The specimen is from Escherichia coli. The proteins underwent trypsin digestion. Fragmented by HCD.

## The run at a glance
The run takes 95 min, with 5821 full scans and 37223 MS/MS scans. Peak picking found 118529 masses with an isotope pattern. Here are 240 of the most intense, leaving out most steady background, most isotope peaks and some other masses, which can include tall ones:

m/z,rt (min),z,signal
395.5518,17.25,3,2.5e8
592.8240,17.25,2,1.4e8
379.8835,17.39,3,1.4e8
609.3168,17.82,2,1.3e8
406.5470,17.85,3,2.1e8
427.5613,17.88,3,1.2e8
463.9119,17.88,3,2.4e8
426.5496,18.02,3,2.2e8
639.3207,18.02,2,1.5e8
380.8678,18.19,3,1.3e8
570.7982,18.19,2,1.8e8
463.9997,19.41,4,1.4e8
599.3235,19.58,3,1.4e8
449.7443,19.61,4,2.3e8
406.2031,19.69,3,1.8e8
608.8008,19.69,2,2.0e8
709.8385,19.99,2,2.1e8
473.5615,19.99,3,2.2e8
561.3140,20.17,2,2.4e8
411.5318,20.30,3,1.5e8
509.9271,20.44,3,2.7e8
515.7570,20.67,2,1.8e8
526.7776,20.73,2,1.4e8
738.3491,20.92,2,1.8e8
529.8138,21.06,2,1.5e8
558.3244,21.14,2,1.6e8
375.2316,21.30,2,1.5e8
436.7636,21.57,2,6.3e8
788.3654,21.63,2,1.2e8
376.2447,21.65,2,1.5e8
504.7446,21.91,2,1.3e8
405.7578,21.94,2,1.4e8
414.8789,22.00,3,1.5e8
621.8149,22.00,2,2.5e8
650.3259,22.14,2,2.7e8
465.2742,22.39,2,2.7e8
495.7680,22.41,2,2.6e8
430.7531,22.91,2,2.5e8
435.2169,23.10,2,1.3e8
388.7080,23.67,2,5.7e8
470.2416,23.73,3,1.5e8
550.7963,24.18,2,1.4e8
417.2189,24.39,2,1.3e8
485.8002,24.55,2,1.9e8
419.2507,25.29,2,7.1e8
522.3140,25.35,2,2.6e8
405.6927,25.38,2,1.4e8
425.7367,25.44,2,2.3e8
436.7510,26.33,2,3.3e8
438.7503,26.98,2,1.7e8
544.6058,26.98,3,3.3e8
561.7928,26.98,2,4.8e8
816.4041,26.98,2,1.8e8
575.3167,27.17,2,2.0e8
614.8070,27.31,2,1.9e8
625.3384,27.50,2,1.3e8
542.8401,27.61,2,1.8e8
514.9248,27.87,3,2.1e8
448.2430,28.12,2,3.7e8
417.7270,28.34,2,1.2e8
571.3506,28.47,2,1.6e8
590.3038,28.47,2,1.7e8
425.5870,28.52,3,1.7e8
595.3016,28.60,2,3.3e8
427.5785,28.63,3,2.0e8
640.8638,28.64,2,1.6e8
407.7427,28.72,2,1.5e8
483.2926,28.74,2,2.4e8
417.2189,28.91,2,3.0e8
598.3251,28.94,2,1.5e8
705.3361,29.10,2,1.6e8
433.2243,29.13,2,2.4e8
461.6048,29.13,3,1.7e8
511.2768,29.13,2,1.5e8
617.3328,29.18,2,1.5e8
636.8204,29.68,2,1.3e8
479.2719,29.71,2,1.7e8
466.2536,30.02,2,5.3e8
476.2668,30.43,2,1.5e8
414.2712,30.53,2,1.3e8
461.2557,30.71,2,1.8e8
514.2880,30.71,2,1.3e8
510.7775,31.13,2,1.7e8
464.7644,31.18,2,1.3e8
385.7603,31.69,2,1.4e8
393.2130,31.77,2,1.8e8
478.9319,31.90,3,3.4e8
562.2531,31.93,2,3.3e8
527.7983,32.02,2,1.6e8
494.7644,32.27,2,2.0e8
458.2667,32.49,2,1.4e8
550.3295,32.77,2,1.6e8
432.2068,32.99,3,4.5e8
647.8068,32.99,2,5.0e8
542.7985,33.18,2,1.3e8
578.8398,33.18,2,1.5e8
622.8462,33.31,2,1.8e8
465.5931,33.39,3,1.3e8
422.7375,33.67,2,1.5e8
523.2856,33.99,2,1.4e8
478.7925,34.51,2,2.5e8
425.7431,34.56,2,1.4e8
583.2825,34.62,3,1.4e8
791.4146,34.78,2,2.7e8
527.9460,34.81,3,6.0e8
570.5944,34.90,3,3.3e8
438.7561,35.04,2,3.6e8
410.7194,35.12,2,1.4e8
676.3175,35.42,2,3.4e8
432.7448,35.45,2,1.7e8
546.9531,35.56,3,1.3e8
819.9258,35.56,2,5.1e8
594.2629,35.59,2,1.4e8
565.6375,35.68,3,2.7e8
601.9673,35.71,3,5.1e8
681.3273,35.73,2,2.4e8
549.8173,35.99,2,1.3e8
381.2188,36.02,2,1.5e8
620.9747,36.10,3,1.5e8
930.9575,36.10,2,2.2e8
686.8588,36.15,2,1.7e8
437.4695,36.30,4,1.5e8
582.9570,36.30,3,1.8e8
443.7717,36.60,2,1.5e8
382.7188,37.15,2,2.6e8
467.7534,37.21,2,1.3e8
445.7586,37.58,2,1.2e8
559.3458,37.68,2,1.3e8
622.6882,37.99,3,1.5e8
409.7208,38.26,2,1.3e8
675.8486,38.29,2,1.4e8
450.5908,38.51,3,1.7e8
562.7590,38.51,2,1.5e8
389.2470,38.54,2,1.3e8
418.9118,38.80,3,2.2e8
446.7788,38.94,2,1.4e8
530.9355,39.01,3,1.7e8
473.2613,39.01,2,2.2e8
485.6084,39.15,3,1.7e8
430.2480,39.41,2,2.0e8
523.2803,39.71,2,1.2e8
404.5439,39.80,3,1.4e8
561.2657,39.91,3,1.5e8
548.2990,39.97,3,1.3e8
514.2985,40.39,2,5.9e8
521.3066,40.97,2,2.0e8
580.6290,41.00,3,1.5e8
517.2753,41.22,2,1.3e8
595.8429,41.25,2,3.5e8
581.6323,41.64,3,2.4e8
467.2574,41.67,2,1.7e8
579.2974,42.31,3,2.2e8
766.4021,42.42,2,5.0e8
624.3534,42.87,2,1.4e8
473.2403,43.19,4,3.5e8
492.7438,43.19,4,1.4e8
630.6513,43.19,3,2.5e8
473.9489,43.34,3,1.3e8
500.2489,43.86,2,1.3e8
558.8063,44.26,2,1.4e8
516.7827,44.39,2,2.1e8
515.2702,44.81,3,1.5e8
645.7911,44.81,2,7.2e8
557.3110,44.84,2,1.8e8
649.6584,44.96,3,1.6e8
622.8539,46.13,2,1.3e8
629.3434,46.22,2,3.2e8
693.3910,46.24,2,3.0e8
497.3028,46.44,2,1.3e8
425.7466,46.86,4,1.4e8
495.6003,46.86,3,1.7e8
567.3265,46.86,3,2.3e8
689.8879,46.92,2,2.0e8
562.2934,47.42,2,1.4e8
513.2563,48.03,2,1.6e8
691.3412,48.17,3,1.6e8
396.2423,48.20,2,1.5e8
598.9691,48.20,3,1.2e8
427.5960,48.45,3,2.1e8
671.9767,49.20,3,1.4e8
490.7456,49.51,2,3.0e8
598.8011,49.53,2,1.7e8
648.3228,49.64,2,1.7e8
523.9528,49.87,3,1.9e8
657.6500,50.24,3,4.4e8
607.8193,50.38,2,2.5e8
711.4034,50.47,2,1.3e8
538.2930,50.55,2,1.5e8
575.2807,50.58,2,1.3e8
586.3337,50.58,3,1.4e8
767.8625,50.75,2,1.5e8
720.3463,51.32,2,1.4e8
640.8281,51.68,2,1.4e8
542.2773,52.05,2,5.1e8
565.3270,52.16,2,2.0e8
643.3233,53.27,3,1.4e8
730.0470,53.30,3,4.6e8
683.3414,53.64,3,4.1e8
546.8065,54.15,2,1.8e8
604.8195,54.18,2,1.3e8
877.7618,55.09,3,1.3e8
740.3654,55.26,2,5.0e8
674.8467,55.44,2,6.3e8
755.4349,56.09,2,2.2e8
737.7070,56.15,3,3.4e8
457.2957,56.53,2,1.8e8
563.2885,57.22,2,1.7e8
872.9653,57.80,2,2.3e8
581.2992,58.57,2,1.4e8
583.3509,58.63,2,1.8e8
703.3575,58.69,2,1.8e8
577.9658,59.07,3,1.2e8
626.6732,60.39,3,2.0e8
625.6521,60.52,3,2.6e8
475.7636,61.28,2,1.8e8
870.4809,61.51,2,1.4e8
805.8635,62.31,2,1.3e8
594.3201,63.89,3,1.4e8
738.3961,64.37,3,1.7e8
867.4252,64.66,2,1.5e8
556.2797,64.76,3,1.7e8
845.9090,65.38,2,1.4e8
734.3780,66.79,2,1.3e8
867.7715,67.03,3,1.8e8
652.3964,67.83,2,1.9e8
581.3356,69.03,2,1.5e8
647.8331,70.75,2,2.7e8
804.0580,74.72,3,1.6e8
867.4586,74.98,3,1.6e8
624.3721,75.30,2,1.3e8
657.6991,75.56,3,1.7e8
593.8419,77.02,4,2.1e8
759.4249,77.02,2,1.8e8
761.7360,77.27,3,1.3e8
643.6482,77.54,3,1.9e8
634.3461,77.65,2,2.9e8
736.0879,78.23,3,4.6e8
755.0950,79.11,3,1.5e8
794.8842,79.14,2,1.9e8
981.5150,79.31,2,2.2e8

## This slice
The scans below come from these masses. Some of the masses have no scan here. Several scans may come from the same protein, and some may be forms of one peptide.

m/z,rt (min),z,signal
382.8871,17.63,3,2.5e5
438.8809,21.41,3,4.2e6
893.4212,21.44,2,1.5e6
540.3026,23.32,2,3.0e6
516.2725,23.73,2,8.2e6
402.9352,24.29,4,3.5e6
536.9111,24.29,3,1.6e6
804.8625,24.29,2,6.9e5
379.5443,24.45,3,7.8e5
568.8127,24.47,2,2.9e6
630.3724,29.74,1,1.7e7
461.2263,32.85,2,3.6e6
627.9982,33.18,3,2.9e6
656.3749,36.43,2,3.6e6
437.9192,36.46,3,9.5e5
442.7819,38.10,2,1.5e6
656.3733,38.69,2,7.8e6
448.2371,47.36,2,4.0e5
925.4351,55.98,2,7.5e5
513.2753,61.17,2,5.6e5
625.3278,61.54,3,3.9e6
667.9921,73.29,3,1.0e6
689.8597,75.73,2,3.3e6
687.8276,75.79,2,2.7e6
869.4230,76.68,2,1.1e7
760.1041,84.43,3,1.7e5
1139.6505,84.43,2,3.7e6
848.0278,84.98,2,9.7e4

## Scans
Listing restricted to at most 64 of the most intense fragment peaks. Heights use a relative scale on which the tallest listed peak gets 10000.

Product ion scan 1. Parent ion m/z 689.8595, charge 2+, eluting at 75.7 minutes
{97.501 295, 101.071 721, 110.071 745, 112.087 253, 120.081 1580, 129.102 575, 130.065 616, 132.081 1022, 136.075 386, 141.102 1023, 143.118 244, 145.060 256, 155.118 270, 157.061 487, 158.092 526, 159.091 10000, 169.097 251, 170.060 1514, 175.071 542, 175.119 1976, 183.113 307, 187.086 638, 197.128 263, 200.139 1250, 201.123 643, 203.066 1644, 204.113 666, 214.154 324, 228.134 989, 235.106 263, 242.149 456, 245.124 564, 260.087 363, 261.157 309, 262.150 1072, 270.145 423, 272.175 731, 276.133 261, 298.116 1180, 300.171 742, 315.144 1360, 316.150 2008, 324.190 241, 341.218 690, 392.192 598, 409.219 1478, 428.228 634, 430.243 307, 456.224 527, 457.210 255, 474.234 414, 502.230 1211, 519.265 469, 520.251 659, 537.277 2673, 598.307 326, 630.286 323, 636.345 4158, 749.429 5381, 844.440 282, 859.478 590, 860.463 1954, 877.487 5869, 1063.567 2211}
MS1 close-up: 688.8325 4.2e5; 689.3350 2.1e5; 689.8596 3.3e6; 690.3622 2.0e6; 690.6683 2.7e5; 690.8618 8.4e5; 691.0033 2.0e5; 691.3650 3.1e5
Leading candidate: SDLWQLVQFSR (confidence 0.99)
Protein: Periplasmic nitrate reductase (napA, Q8XE47)
Annotated peaks: imm(Q) at 101.071, imm(R-NH3) at 112.087, imm(F) at 120.081, y1-NH3+ at 158.092, imm(W) at 159.091, a2+ at 175.071, y1+ at 175.119, int(VQ-CO) at 200.139, b2+ at 203.066, int(QL-CO) at 214.154, int(VQ) at 228.134, int(FS) at 235.106, int(QL) at 242.149, y2-NH3+ at 245.124, y2+ at 262.150, int(LW-CO) at 272.175, int(QF) at 276.133, int(LW) at 300.171, int(WQ) at 315.144, b3+ at 316.150, int(QLV) at 341.218, y3-NH3+ at 392.192, y3+ at 409.219, int(LWQ) at 428.228, y7-H2O++ at 430.243, a4+ at 474.234, b4+ at 502.230, y4-H2O+ at 519.265, y4-NH3+ at 520.251, y4+ at 537.277, b5+ at 630.286, y5+ at 636.345, y6+ at 749.429, y7-H2O+ at 859.478, y7-NH3+ at 860.463, y7+ at 877.487, y8+ at 1063.567

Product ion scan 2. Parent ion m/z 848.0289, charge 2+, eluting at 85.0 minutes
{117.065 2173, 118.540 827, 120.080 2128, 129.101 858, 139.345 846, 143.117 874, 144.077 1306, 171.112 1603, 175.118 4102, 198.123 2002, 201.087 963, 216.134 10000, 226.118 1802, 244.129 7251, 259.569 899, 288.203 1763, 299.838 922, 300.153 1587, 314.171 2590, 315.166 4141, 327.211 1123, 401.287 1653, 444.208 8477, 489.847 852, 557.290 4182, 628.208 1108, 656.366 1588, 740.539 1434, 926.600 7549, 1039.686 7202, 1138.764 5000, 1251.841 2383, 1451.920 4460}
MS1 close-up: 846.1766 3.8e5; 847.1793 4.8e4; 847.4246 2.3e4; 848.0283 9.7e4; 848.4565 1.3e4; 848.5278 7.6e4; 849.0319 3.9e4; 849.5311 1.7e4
Leading candidate: unidentified

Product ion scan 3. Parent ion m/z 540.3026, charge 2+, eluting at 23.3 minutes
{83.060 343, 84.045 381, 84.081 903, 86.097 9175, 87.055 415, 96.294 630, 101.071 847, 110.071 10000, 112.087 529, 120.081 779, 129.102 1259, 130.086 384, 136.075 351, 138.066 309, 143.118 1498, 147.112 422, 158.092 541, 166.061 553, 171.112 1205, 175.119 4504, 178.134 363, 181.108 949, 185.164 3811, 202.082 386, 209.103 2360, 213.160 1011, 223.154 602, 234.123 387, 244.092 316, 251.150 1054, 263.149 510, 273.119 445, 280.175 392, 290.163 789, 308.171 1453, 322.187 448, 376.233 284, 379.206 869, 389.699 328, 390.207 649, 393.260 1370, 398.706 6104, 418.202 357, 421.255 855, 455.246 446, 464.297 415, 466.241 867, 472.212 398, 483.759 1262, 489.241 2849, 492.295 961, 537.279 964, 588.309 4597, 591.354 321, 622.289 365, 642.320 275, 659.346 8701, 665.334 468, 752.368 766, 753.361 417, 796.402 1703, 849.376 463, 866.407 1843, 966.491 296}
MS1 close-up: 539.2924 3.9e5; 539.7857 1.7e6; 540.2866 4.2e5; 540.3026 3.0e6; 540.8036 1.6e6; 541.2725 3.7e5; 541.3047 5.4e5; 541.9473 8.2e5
Leading candidate: IGLHAVAQDR (confidence 0.99)
Protein: Periplasmic nitrate reductase (napA, Q8XE47)
Annotated peaks: imm(Q-NH3) at 84.045, imm(L/I) at 86.097, imm(Q) at 101.071, imm(H) at 110.071, imm(R-NH3) at 112.087, a2+ at 143.118, y1-NH3+ at 158.092, b2+ at 171.112, y1+ at 175.119, int(HA-CO) at 181.108, int(HA) at 209.103, int(LH-CO) at 223.154, int(QD) at 244.092, int(LH) at 251.150, y2-NH3+ at 273.119, int(GLH) at 308.171, int(LHA) at 322.187, int(GLHA) at 379.206, y7-H2O++ at 389.699, a4+ at 393.260, y7++ at 398.706, y3+ at 418.202, b4+ at 421.255, y8++ at 455.246, a5+ at 464.297, y4-NH3+ at 472.212, y9++ at 483.759, y4+ at 489.241, b5+ at 492.295, y5+ at 588.309, b6+ at 591.354, y6-NH3+ at 642.320, y6+ at 659.346, y7+ at 796.402

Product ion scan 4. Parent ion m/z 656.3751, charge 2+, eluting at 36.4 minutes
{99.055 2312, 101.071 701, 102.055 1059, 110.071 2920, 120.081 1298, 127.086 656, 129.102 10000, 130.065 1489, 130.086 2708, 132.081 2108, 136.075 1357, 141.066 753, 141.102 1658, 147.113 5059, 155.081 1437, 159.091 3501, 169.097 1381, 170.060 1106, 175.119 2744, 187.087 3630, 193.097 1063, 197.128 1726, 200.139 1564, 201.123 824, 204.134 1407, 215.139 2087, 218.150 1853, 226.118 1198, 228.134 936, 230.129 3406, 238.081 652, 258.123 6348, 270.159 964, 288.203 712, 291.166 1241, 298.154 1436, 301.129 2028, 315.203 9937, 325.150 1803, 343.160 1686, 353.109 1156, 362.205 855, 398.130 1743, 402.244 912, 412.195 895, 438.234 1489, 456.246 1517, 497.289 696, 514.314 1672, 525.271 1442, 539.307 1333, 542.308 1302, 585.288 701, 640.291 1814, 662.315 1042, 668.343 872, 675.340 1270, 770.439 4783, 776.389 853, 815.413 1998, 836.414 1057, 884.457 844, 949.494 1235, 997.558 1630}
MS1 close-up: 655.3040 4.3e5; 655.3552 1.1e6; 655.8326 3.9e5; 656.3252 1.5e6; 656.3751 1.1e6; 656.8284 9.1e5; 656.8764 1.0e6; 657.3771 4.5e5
Leading candidate: KWNIPSGTIPAK (confidence 0.90)
Protein: Periplasmic nitrate reductase (napA, Q8XE47)
Annotated peaks: y1-H2O+ at 129.102, y1-NH3+ at 130.086, y1+ at 147.113, imm(W) at 159.091, y2-H2O+ at 200.139, y2-NH3+ at 201.123, y2+ at 218.150, b2-NH3+ at 298.154, y3+ at 315.203, int(PSGT) at 343.160, b3-NH3+ at 412.195, int(PSGTI) at 456.246, a4+ at 514.314, b4+ at 542.308, y8+ at 770.439, b8+ at 884.457

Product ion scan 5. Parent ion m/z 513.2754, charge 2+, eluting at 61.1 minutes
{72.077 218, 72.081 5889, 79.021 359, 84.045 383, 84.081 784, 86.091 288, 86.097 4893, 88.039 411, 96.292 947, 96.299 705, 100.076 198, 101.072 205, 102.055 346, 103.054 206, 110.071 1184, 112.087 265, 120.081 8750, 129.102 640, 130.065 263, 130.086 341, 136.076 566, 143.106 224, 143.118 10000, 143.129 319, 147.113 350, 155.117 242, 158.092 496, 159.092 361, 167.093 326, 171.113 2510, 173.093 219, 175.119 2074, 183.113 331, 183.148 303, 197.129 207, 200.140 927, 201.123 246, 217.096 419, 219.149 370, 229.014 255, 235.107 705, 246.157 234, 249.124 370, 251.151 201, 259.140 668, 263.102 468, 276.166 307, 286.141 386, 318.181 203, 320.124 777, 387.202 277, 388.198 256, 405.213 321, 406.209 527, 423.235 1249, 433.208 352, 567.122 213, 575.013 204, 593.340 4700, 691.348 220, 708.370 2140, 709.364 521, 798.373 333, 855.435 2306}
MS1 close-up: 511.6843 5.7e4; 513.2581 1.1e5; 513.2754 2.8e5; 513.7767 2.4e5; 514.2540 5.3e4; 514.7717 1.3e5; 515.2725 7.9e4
Leading candidate: AVFDGLFTR (confidence 0.99)
Protein: Putative anti-FlhC(2)FlhD(4) factor YdiV (ydiV, P76204)
Annotated peaks: imm(V) at 72.081, imm(L/I) at 86.097, imm(D) at 88.039, imm(R-NH3) at 112.087, imm(F) at 120.081, a2+ at 143.118, y1-NH3+ at 158.092, b2+ at 171.113, y1+ at 175.119, int(FD-CO) at 235.107, int(FT) at 249.124, y2-NH3+ at 259.140, int(FD) at 263.102, y2+ at 276.166, int(DGL) at 286.141, b3+ at 318.181, int(FDG) at 320.124, a4+ at 405.213, y3-NH3+ at 406.209, y3+ at 423.235, b4+ at 433.208, y5+ at 593.340, y6-NH3+ at 691.348, y6+ at 708.370, y7+ at 855.435

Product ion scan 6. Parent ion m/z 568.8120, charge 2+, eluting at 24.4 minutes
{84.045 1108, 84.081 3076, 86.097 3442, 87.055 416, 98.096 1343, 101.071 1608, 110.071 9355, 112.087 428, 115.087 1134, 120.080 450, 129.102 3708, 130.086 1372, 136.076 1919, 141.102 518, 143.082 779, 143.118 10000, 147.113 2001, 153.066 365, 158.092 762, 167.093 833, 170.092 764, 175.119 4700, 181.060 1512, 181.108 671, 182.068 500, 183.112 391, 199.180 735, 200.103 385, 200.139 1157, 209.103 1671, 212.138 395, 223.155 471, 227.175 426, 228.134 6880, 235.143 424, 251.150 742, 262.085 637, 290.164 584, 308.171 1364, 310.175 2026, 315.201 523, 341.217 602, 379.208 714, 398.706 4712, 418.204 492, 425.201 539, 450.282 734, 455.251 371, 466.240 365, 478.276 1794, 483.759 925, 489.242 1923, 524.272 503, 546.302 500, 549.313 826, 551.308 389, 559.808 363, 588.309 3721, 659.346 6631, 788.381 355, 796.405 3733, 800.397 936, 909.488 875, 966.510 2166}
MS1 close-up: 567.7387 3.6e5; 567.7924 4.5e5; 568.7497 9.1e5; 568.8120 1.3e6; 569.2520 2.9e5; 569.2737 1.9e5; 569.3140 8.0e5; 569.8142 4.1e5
Compared with scan 3, the neutral mass is about 57.02 Da heavier. Shared peaks include that scan's y3+, y4+, y5+, y6+, y7+, y7++, y8++ and y9++. Moved by the same mass: scan 3's b2+ to 228.134, b4+ to 478.276, b5+ to 549.313.
Leading candidate: [Carbamidomethyl]-IGLHAVAQDR (confidence 0.85)
Protein: Periplasmic nitrate reductase (napA, Q8XE47)
Annotated peaks: imm(Q-NH3) at 84.045, imm(L/I) at 86.097, imm(Q) at 101.071, imm(H) at 110.071, imm(R-NH3) at 112.087, a1+ at 143.118, y1-NH3+ at 158.092, y1+ at 175.119, int(HA-CO) at 181.108, int(AQ) at 200.103, a2+ at 200.139, int(HA) at 209.103, int(LH-CO) at 223.155, b2+ at 228.134, int(LH) at 251.150, int(GLH) at 308.171, b3+ at 341.217, int(GLHA) at 379.208, y7++ at 398.706, y3+ at 418.204, a4+ at 450.282, y8++ at 455.251, b4+ at 478.276, y9++ at 483.759, y4+ at 489.242, b5+ at 549.313, parent-H2O++ at 559.808, y5+ at 588.309, y6+ at 659.346, y7+ at 796.405, y8+ at 909.488, y9+ at 966.510

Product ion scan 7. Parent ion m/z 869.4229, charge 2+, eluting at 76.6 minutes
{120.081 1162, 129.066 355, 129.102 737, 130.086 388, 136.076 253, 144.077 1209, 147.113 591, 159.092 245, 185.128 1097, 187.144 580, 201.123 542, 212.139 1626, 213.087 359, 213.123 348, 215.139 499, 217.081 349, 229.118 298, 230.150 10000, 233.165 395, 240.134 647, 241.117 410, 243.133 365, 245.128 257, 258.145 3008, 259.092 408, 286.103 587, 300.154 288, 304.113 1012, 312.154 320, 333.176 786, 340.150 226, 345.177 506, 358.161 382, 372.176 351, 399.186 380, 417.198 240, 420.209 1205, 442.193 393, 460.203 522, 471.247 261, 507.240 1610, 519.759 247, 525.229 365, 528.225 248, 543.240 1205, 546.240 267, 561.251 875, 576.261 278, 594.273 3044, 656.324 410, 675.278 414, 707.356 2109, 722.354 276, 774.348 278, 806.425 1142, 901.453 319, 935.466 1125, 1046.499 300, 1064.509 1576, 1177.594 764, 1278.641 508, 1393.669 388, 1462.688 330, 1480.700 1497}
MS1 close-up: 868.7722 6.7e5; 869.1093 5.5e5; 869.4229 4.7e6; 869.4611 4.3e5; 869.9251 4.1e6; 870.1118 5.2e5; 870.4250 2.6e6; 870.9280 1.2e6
Leading candidate: [Carbamidomethyl]-SLSDTLEEVLSSSGEK (confidence 0.60)
Protein: Uncharacterized protein YqjD (yqjD, P64583), if the peptide is right
Annotated peaks: y1-H2O+ at 129.102, y1-NH3+ at 130.086, y1+ at 147.113, int(TL-CO) at 187.144, int(LS) at 201.123, int(TL) at 215.139, int(DT) at 217.081, int(EV) at 229.118, a2+ at 230.150, b2-H2O+ at 240.134, int(LE) at 243.133, b2+ at 258.145, int(EE) at 259.092, int(SDT-H2O) at 286.103, int(SDT) at 304.113, y3+ at 333.176, int(EEV-H2O) at 340.150, b3+ at 345.177, int(EEV) at 358.161, int(LEE) at 372.176, int(LSDT) at 417.198, y4+ at 420.209, b4-H2O+ at 442.193, b4+ at 460.203, int(LEEV) at 471.247, y5+ at 507.240, b5-H2O+ at 543.240, b5+ at 561.251, y6-H2O+ at 576.261, y6+ at 594.273, b6-H2O+ at 656.324, y7+ at 707.356, y8+ at 806.425, y9+ at 935.466, y10-H2O+ at 1046.499, y10+ at 1064.509, y11+ at 1177.594, y12+ at 1278.641, y13+ at 1393.669, b14+ at 1462.688, y14+ at 1480.700

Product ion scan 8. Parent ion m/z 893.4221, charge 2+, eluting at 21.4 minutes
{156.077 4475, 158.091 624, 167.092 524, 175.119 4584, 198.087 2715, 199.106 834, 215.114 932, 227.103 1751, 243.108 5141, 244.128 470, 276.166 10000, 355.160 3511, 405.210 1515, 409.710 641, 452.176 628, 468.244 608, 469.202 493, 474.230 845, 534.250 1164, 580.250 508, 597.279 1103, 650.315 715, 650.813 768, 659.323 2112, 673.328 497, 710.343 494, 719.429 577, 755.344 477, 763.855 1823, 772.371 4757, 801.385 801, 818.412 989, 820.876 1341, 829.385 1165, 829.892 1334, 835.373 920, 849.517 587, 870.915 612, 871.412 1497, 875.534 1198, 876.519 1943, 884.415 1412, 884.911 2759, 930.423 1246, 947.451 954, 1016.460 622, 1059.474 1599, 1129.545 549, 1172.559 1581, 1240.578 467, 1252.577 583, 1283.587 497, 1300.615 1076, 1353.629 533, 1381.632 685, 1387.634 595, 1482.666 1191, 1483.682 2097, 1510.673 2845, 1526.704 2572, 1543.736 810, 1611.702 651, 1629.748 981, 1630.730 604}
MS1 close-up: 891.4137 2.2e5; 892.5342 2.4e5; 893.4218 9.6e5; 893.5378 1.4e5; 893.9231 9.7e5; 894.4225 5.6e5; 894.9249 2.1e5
Leading candidate: [Carbamidomethyl]-ANPEQLEEQREETR (confidence 0.85)
Protein: Regulator of ribonuclease activity B (rraB, P0AF91)
Annotated peaks: y1-NH3+ at 158.091, y1+ at 175.119, int(PE-CO) at 199.106, a2+ at 215.114, int(PE) at 227.103, b2+ at 243.108, y2+ at 276.166, int(PEQ) at 355.160, y3+ at 405.210, b4-NH3+ at 452.176, int(PEQL) at 468.244, b4+ at 469.202, y7++ at 474.230, y4+ at 534.250, y10-H2O++ at 650.315, y10-NH3++ at 650.813, y10++ at 659.323, y5-NH3+ at 673.328, b6+ at 710.343, y12-NH3++ at 763.855, y12++ at 772.371, y6-NH3+ at 801.385, y6+ at 818.412, y13-NH3++ at 820.876, y13++ at 829.385, y13++ M+1 at 829.892, parent-H2O++ at 884.415, parent-NH3++ at 884.911, y7-NH3+ at 930.423, y7+ at 947.451, y8-NH3+ at 1059.474, y9-NH3+ at 1172.559, b10+ at 1252.577, y10-NH3+ at 1300.615, a11+ at 1353.629, b11+ at 1381.632, b12+ at 1510.673, y12-NH3+ at 1526.704, y12+ at 1543.736, b13+ at 1611.702

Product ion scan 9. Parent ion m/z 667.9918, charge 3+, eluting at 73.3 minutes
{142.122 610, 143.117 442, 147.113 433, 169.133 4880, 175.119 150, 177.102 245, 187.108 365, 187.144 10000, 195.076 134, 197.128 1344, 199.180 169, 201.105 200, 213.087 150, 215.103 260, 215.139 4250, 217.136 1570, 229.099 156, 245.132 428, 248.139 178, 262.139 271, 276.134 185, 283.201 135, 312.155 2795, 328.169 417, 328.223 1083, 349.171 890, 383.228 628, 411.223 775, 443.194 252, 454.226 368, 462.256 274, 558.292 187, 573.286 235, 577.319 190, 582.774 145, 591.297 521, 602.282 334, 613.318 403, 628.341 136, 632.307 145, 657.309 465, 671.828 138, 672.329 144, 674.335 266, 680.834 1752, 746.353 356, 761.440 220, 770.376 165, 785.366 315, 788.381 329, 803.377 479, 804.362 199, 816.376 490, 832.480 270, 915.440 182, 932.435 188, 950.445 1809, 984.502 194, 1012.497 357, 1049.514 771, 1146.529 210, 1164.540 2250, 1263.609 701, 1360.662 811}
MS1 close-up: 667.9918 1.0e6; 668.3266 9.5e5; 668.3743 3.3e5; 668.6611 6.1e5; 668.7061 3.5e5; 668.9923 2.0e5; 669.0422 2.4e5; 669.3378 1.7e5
Leading candidate: unassigned

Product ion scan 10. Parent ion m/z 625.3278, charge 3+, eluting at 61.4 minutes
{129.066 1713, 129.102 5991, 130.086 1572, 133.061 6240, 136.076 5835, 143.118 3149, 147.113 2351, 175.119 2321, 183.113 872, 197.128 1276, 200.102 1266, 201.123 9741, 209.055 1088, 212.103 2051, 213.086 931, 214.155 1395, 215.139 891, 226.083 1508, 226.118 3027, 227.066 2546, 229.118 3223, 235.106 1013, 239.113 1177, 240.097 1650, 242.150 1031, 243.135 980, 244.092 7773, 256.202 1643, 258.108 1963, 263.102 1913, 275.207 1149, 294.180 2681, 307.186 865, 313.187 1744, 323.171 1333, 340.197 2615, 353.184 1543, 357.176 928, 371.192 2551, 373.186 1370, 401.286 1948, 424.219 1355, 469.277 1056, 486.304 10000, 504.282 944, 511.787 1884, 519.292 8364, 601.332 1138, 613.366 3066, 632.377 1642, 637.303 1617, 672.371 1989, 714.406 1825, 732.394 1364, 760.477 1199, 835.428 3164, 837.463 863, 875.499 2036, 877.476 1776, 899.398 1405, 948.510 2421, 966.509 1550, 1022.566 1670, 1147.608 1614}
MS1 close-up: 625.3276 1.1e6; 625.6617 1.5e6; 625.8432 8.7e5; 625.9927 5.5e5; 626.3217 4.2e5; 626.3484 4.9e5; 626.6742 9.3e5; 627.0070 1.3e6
Leading candidate: DQLEQLAQLYADPNKK (confidence 0.99)
Protein: Periplasmic nitrate reductase (napA, Q8XE47)
Annotated peaks: y1-H2O+ at 129.102, y1-NH3+ at 130.086, imm(Y) at 136.076, y1+ at 147.113, b2-H2O+ at 226.083, b2-NH3+ at 227.066, b2+ at 244.092, y2+ at 275.207, int(QLA) at 313.187, int(PNK) at 340.197, b3+ at 357.176, int(QLE) at 371.192, y4-NH3+ at 469.277, y4+ at 486.304, y5+ at 601.332, y6+ at 672.371, y7+ at 835.428, y8+ at 948.510, y10+ at 1147.608

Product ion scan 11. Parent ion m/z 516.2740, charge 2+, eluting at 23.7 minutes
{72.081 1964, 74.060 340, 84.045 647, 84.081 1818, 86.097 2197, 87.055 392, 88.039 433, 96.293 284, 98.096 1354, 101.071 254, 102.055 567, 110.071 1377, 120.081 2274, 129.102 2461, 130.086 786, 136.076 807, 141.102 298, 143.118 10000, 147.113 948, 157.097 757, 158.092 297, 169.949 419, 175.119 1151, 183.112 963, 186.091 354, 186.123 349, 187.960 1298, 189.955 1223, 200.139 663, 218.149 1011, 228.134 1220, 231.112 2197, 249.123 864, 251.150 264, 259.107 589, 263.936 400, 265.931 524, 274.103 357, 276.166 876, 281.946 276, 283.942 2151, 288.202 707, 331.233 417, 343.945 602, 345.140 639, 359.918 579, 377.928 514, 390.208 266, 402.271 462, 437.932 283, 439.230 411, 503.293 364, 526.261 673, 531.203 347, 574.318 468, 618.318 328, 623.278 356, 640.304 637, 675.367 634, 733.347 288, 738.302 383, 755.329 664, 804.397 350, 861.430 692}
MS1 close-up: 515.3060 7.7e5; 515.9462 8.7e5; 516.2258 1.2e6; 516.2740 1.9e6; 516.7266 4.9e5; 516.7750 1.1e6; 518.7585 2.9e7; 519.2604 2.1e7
Leading candidate: [Carbamidomethyl]-LGETGDAIAK (confidence 0.75)
Protein: Uncharacterized protein YqjD (yqjD, P64583), if the peptide is right
Annotated peaks: imm(T) at 74.060, imm(E-H2O) at 84.045, imm(K-NH3) at 84.081, imm(L/I) at 86.097, imm(D) at 88.039, imm(E) at 102.055, y1-H2O+ at 129.102, y1-NH3+ at 130.086, a1+ at 143.118, y1+ at 147.113, a2+ at 200.139, y2+ at 218.149, b2+ at 228.134, int(TGD) at 274.103, y3+ at 331.233, int(GETG) at 345.140, y4+ at 402.271, y6+ at 574.318, y7+ at 675.367, y9+ at 861.430

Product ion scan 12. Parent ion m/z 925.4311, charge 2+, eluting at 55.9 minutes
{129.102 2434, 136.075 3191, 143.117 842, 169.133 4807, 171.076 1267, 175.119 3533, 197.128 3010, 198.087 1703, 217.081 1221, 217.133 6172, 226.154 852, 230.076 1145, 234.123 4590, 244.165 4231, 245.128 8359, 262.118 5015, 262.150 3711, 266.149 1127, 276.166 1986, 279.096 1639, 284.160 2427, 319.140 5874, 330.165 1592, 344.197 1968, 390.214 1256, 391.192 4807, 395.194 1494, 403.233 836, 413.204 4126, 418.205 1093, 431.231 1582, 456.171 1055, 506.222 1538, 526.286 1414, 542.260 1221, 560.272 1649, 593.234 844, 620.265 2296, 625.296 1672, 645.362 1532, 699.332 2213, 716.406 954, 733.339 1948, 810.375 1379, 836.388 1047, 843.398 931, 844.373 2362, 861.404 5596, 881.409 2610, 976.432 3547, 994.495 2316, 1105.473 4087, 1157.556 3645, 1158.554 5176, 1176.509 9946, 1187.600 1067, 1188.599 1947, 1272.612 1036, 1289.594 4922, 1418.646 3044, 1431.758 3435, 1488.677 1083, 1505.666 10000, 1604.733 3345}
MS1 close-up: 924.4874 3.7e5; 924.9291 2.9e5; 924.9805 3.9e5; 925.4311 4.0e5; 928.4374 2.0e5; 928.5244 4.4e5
Leading candidate: FPVSELAEDQLNDESR at M+1 (confidence 0.90)
Protein: Periplasmic nitrate reductase (napA, Q8XE47)
Annotated peaks: int(PV-CO) at 169.133, y1+ at 175.119, int(PV) at 197.128, int(SE) at 217.081, a2+ at 217.133, int(ND) at 230.076, b2+ at 245.128, y2+ at 262.150, int(PVS-H2O) at 266.149, int(PVS) at 284.160, int(SEL) at 330.165, b3+ at 344.197, y3+ at 391.192, a4+ at 403.233, int(PVSE) at 413.204, b4+ at 431.231, y4+ at 506.222, int(PVSEL) at 526.286, b5-H2O+ at 542.260, b5+ at 560.272, y5+ at 620.265, y6+ at 733.339, y7-H2O+ at 843.398, y7-NH3+ at 844.373, y7+ at 861.404, y8+ at 976.432, y9+ at 1105.473, y10+ at 1176.509, y11+ at 1289.594, y12+ at 1418.646, y13+ at 1505.666, y14+ at 1604.733

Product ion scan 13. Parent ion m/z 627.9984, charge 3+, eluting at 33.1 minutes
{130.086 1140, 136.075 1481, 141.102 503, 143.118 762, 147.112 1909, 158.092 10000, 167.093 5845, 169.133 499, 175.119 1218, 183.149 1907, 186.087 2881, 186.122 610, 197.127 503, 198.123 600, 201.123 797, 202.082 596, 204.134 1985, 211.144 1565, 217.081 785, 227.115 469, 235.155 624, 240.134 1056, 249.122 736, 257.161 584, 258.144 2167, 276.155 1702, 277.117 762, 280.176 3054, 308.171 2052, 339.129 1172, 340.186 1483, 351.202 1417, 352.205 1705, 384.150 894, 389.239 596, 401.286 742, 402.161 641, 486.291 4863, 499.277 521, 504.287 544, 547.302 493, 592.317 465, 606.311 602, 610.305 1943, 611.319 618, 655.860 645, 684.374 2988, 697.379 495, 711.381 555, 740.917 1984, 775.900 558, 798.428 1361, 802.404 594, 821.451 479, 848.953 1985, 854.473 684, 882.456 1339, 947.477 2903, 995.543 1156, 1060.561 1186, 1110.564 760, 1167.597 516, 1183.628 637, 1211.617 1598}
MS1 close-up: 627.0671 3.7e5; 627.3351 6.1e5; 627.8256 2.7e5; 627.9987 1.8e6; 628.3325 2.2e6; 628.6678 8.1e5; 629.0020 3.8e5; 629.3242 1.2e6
Leading candidate: [Carbamidomethyl]-GATDIGYGLRPTHPLEK (confidence 0.70)
Protein: Periplasmic nitrate reductase (napA, Q8XE47), if the peptide is right
Annotated peaks: y1-NH3+ at 130.086, imm(Y) at 136.075, y1+ at 147.112, a2+ at 158.092, int(PL-CO) at 183.149, b2+ at 186.087, int(PL) at 211.144, int(TD) at 217.081, y2-H2O+ at 258.144, y2+ at 276.155, int(PLE) at 340.186, b4-H2O+ at 384.150, y3+ at 389.239, b4+ at 402.161, y4+ at 486.291, y11++ at 655.860, y12++ at 684.374, y13++ at 740.917, y14++ at 798.428, y7+ at 821.451, y15++ at 848.953

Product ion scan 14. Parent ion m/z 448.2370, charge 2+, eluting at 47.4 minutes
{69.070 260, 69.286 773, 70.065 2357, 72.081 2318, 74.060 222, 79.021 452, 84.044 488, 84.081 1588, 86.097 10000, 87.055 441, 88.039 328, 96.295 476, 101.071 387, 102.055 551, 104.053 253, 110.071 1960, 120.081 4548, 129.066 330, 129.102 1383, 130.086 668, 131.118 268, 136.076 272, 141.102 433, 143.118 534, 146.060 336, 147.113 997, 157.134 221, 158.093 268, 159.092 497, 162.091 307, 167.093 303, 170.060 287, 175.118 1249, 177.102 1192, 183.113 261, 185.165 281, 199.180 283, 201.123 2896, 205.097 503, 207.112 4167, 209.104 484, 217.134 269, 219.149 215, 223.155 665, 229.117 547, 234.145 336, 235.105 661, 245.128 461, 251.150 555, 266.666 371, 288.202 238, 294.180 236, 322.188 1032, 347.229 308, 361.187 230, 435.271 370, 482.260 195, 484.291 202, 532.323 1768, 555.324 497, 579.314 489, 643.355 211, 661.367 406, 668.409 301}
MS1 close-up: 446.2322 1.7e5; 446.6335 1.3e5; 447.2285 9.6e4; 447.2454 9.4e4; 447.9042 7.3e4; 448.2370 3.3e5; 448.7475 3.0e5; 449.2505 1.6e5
Leading candidate: SFEPFIR (confidence 0.99)
Protein: Putative anti-FlhC(2)FlhD(4) factor YdiV (ydiV, P76204)
Annotated peaks: imm(P) at 70.065, imm(E-H2O) at 84.044, imm(L/I) at 86.097, imm(E) at 102.055, imm(F) at 120.081, y1-NH3+ at 158.093, y1+ at 175.118, a2+ at 207.112, int(PF-CO) at 217.134, b2+ at 235.105, int(PF) at 245.128, y4++ at 266.666, y2+ at 288.202, y3+ at 435.271, y4+ at 532.323, y5-H2O+ at 643.355, y5+ at 661.367

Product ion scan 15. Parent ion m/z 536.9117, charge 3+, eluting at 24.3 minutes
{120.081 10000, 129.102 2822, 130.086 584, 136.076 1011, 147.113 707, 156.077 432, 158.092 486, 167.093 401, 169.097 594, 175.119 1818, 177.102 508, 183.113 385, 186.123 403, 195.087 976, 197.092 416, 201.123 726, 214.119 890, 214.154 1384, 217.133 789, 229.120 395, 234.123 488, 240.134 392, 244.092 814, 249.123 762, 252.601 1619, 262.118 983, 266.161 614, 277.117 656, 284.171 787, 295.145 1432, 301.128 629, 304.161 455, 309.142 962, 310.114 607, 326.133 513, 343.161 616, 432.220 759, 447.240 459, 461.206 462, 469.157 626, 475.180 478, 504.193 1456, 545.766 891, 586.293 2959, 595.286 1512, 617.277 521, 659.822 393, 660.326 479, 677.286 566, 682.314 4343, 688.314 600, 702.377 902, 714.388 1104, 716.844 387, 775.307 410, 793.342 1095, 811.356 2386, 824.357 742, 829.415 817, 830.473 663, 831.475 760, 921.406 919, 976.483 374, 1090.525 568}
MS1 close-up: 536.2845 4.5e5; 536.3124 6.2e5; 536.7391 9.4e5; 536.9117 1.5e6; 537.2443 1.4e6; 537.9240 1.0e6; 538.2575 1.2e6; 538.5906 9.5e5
Leading candidate: GHGHDLAPFDDYHK (confidence 0.99)
Protein: Periplasmic nitrate reductase (napA, Q8XE47)
Annotated peaks: imm(F) at 120.081, y1-H2O+ at 129.102, y1-NH3+ at 130.086, imm(Y) at 136.076, y1+ at 147.113, a2+ at 167.093, b2+ at 195.087, b5++ at 252.601, y2-H2O+ at 266.161, y2+ at 284.171, b6++ at 309.142, int(GHD) at 310.114, y7++ at 461.206, int(PFDD) at 475.180, b5+ at 504.193, b6+ at 617.277, y5+ at 677.286, b7+ at 688.314, int(PFDDYH) at 775.307, y6+ at 824.357, y7+ at 921.406

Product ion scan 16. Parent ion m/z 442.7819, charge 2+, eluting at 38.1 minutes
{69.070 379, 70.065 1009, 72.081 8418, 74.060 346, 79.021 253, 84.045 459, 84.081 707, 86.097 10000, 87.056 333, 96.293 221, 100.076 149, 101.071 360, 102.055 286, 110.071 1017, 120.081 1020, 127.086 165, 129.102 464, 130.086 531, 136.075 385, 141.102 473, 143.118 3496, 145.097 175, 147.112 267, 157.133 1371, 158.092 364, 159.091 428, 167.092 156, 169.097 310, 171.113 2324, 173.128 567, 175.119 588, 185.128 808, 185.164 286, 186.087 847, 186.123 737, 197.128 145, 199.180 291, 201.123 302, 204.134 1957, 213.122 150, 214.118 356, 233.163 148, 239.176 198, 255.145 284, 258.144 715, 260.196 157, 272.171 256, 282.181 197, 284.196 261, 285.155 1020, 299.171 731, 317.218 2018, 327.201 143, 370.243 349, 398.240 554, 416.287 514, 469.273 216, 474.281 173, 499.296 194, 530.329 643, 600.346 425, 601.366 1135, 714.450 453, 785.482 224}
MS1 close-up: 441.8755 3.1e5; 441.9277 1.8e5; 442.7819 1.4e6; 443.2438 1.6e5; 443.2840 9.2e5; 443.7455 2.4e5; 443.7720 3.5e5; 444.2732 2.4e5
Leading candidate: VANINLIK (confidence 0.99)
Protein: Uncharacterized protein (Z5428, Q8X8C8)
Annotated peaks: imm(V) at 72.081, imm(K-NH3) at 84.081, imm(L/I) at 86.097, imm(N) at 87.056, y1-H2O+ at 129.102, y1-NH3+ at 130.086, a2+ at 143.118, y1+ at 147.112, int(AN-CO) at 158.092, b2+ at 171.113, int(AN) at 186.087, y2+ at 260.196, b3+ at 285.155, int(ANI) at 299.171, a4+ at 370.243, b4+ at 398.240, y6+ at 714.450, y7+ at 785.482

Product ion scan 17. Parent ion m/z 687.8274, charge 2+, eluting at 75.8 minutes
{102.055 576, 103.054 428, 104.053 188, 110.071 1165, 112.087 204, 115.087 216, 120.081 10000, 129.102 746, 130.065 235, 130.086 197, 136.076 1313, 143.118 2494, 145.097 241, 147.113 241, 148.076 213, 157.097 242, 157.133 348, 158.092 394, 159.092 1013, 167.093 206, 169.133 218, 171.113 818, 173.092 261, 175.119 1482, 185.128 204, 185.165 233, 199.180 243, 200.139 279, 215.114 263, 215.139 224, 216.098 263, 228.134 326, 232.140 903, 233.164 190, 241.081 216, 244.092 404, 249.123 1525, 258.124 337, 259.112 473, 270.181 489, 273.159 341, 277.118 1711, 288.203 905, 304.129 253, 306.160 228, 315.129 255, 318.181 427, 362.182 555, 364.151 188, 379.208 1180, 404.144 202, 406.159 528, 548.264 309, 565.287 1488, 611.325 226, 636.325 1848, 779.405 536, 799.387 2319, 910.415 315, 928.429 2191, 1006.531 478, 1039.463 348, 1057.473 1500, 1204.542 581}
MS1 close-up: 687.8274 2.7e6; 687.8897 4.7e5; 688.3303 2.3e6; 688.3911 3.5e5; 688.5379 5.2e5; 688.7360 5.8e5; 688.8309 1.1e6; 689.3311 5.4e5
Leading candidate: GLFEEYAWFGR (confidence 0.99)
Protein: Periplasmic nitrate reductase (napA, Q8XE47)
Annotated peaks: imm(E) at 102.055, imm(R-NH3) at 112.087, imm(F) at 120.081, imm(Y) at 136.076, a2+ at 143.118, y1-NH3+ at 158.092, imm(W) at 159.092, b2+ at 171.113, y1+ at 175.119, y2-NH3+ at 215.114, y2+ at 232.140, int(FE-CO) at 249.123, int(AW) at 258.124, int(FE) at 277.118, b3+ at 318.181, y3-NH3+ at 362.182, int(EYA) at 364.151, y3+ at 379.208, int(FEE) at 406.159, y4-NH3+ at 548.264, y4+ at 565.287, y5+ at 636.325, y6+ at 799.387, y7-H2O+ at 910.415, y7+ at 928.429, y8-H2O+ at 1039.463, y8+ at 1057.473, y9+ at 1204.542

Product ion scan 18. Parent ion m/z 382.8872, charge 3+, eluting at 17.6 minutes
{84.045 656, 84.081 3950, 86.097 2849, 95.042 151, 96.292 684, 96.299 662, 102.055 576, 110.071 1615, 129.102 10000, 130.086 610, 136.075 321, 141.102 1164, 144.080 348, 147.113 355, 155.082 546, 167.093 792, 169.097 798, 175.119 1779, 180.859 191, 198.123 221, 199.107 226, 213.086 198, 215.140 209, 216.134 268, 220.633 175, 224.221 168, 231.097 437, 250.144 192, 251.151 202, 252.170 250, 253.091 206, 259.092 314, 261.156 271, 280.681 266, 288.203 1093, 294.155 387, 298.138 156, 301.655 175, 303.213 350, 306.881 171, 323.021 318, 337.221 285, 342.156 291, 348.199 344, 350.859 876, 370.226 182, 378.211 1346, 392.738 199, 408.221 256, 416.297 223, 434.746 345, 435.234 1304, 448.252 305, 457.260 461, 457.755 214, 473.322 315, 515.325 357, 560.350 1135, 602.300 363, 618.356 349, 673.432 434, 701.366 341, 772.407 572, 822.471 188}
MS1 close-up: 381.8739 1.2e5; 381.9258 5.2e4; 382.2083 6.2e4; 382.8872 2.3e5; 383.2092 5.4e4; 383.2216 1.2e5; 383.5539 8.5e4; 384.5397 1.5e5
Leading candidate: SKEELSK[Carbamidomethyl]IR (confidence 0.70)
Protein: Uncharacterized protein YqjD (yqjD, P64583), if the peptide is right
Annotated peaks: imm(E-H2O) at 84.045, imm(K-NH3) at 84.081, imm(L/I) at 86.097, imm(E) at 102.055, y1+ at 175.119, b2-H2O+ at 198.123, b2-NH3+ at 199.107, b2+ at 216.134, y4++ at 280.681, y2+ at 288.203, b5++ at 294.155, y5++ at 337.221, y6-H2O++ at 392.738, y7-H2O++ at 457.260, y7-NH3++ at 457.755, y3+ at 473.322, y4+ at 560.350, y5+ at 673.432

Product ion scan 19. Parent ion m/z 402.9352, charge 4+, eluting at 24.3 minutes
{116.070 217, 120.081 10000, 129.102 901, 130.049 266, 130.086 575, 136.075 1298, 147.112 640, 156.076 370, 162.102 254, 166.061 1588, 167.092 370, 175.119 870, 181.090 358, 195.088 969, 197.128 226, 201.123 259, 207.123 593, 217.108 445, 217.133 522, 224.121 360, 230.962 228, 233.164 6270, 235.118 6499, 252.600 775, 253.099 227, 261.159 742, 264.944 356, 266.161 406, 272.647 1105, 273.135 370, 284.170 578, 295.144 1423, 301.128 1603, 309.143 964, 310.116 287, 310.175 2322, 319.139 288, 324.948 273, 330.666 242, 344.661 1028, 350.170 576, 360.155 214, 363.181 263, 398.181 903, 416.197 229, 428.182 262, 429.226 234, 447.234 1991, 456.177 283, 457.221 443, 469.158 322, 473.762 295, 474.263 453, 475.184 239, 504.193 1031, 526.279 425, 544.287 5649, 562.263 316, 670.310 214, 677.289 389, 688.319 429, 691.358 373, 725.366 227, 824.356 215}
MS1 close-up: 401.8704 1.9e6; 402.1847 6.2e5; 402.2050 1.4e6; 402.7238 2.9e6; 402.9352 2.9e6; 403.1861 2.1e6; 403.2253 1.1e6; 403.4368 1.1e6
Same neutral mass as scan 15, in a different charge state and at about the same time. The peaks in common include that scan's b5+, b5++, b6++, b7+, y1+, y2+, y5+ and y6+.
Leading candidate: GHGHDLAPFDDYHK (confidence 0.99)
Protein: Periplasmic nitrate reductase (napA, Q8XE47)
Annotated peaks: imm(F) at 120.081, y1-H2O+ at 129.102, y1-NH3+ at 130.086, imm(Y) at 136.075, y1+ at 147.112, a2+ at 167.092, b2+ at 195.088, y3++ at 224.121, b5++ at 252.600, y2-H2O+ at 266.161, y2+ at 284.170, b6++ at 309.143, int(GHD) at 310.116, b7++ at 344.661, int(PFD) at 360.155, y3-H2O+ at 429.226, y3+ at 447.234, int(PFDD) at 475.184, b5+ at 504.193, y4+ at 562.263, b7-H2O+ at 670.310, y5+ at 677.289, b7+ at 688.319, y6+ at 824.356

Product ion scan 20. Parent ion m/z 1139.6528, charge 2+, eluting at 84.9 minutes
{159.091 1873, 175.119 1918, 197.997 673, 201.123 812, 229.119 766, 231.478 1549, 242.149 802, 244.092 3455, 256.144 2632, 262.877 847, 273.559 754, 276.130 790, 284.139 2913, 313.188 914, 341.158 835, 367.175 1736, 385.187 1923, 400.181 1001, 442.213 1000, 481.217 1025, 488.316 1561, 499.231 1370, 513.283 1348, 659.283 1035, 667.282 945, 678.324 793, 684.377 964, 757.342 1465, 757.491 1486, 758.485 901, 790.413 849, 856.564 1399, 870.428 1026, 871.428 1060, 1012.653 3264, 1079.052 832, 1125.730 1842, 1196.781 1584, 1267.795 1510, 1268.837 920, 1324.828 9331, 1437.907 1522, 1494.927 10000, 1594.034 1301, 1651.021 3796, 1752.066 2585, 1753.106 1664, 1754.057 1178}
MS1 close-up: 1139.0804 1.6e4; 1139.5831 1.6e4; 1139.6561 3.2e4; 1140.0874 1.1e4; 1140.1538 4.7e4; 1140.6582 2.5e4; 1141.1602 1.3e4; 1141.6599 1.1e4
Leading candidate: ENPWTGVGIGAAIGVVLGVLLSR (confidence 0.99)
Protein: Uncharacterized protein YqjD (yqjD, P64583)
Annotated peaks: imm(W) at 159.091, y1+ at 175.119, int(LS) at 201.123, int(IGA) at 242.149, b2+ at 244.092, int(PW-CO) at 256.144, int(PW) at 284.139, int(IGAA) at 313.188, int(PWT-H2O) at 367.175, int(PWT) at 385.187, y4+ at 488.316, int(NPWT) at 499.231, b6-H2O+ at 667.282, y7+ at 757.491, y8+ at 856.564, y10+ at 1012.653, y11+ at 1125.730, y12+ at 1196.781, y13+ at 1267.795, y14+ at 1324.828, y15+ at 1437.907, y16+ at 1494.927, y18+ at 1651.021, y19+ at 1752.066

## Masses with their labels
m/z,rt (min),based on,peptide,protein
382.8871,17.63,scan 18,SKEELSK[Carbamidomethyl]IR (uncertain),"yqjD, if the peptide is right"
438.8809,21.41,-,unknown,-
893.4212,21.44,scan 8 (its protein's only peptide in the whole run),[Carbamidomethyl]-ANPEQLEEQREETR,rraB (rests on one peptide)
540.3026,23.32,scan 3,IGLHAVAQDR,napA
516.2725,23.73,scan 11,[Carbamidomethyl]-LGETGDAIAK (uncertain),"yqjD, if the peptide is right"
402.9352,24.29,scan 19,GHGHDLAPFDDYHK,napA
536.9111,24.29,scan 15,GHGHDLAPFDDYHK,napA
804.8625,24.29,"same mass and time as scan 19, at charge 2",GHGHDLAPFDDYHK,napA
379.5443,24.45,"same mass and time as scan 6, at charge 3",[Carbamidomethyl]-IGLHAVAQDR,napA
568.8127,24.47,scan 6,[Carbamidomethyl]-IGLHAVAQDR,napA
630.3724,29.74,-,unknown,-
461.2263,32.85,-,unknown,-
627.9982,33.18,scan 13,[Carbamidomethyl]-GATDIGYGLRPTHPLEK (uncertain),"napA, if the peptide is right"
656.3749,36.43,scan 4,KWNIPSGTIPAK,napA
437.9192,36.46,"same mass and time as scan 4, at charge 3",KWNIPSGTIPAK,napA
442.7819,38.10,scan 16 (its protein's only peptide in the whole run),VANINLIK,Uncharacterized protein (Q8X8C8) (rests on one peptide)
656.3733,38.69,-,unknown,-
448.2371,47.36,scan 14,SFEPFIR,ydiV
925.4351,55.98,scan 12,FPVSELAEDQLNDESR at M+1,napA
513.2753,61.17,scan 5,AVFDGLFTR,ydiV
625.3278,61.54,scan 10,DQLEQLAQLYADPNKK,napA
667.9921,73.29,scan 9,unknown,-
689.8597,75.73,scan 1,SDLWQLVQFSR,napA
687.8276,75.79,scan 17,GLFEEYAWFGR,napA
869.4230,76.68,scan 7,[Carbamidomethyl]-SLSDTLEEVLSSSGEK (uncertain),"yqjD, if the peptide is right"
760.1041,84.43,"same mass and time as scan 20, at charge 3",ENPWTGVGIGAAIGVVLGVLLSR,yqjD
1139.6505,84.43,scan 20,ENPWTGVGIGAAIGVVLGVLLSR,yqjD
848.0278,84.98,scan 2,unknown,-

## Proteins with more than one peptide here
- Scans 1, 3, 4, 6, 10, 12, 15, 17 and 19: 7 peptides of Periplasmic nitrate reductase (napA, Q8XE47). These scans cover residues 350-365, 445-466, 557-567, 604-619 and 628-652 of its 828 residues. Scan 13 may belong here too.
- Scans 5 and 14: 2 peptides of Putative anti-FlhC(2)FlhD(4) factor YdiV (ydiV, P76204). These scans cover residues 153-161 and 177-183 of its 237 residues.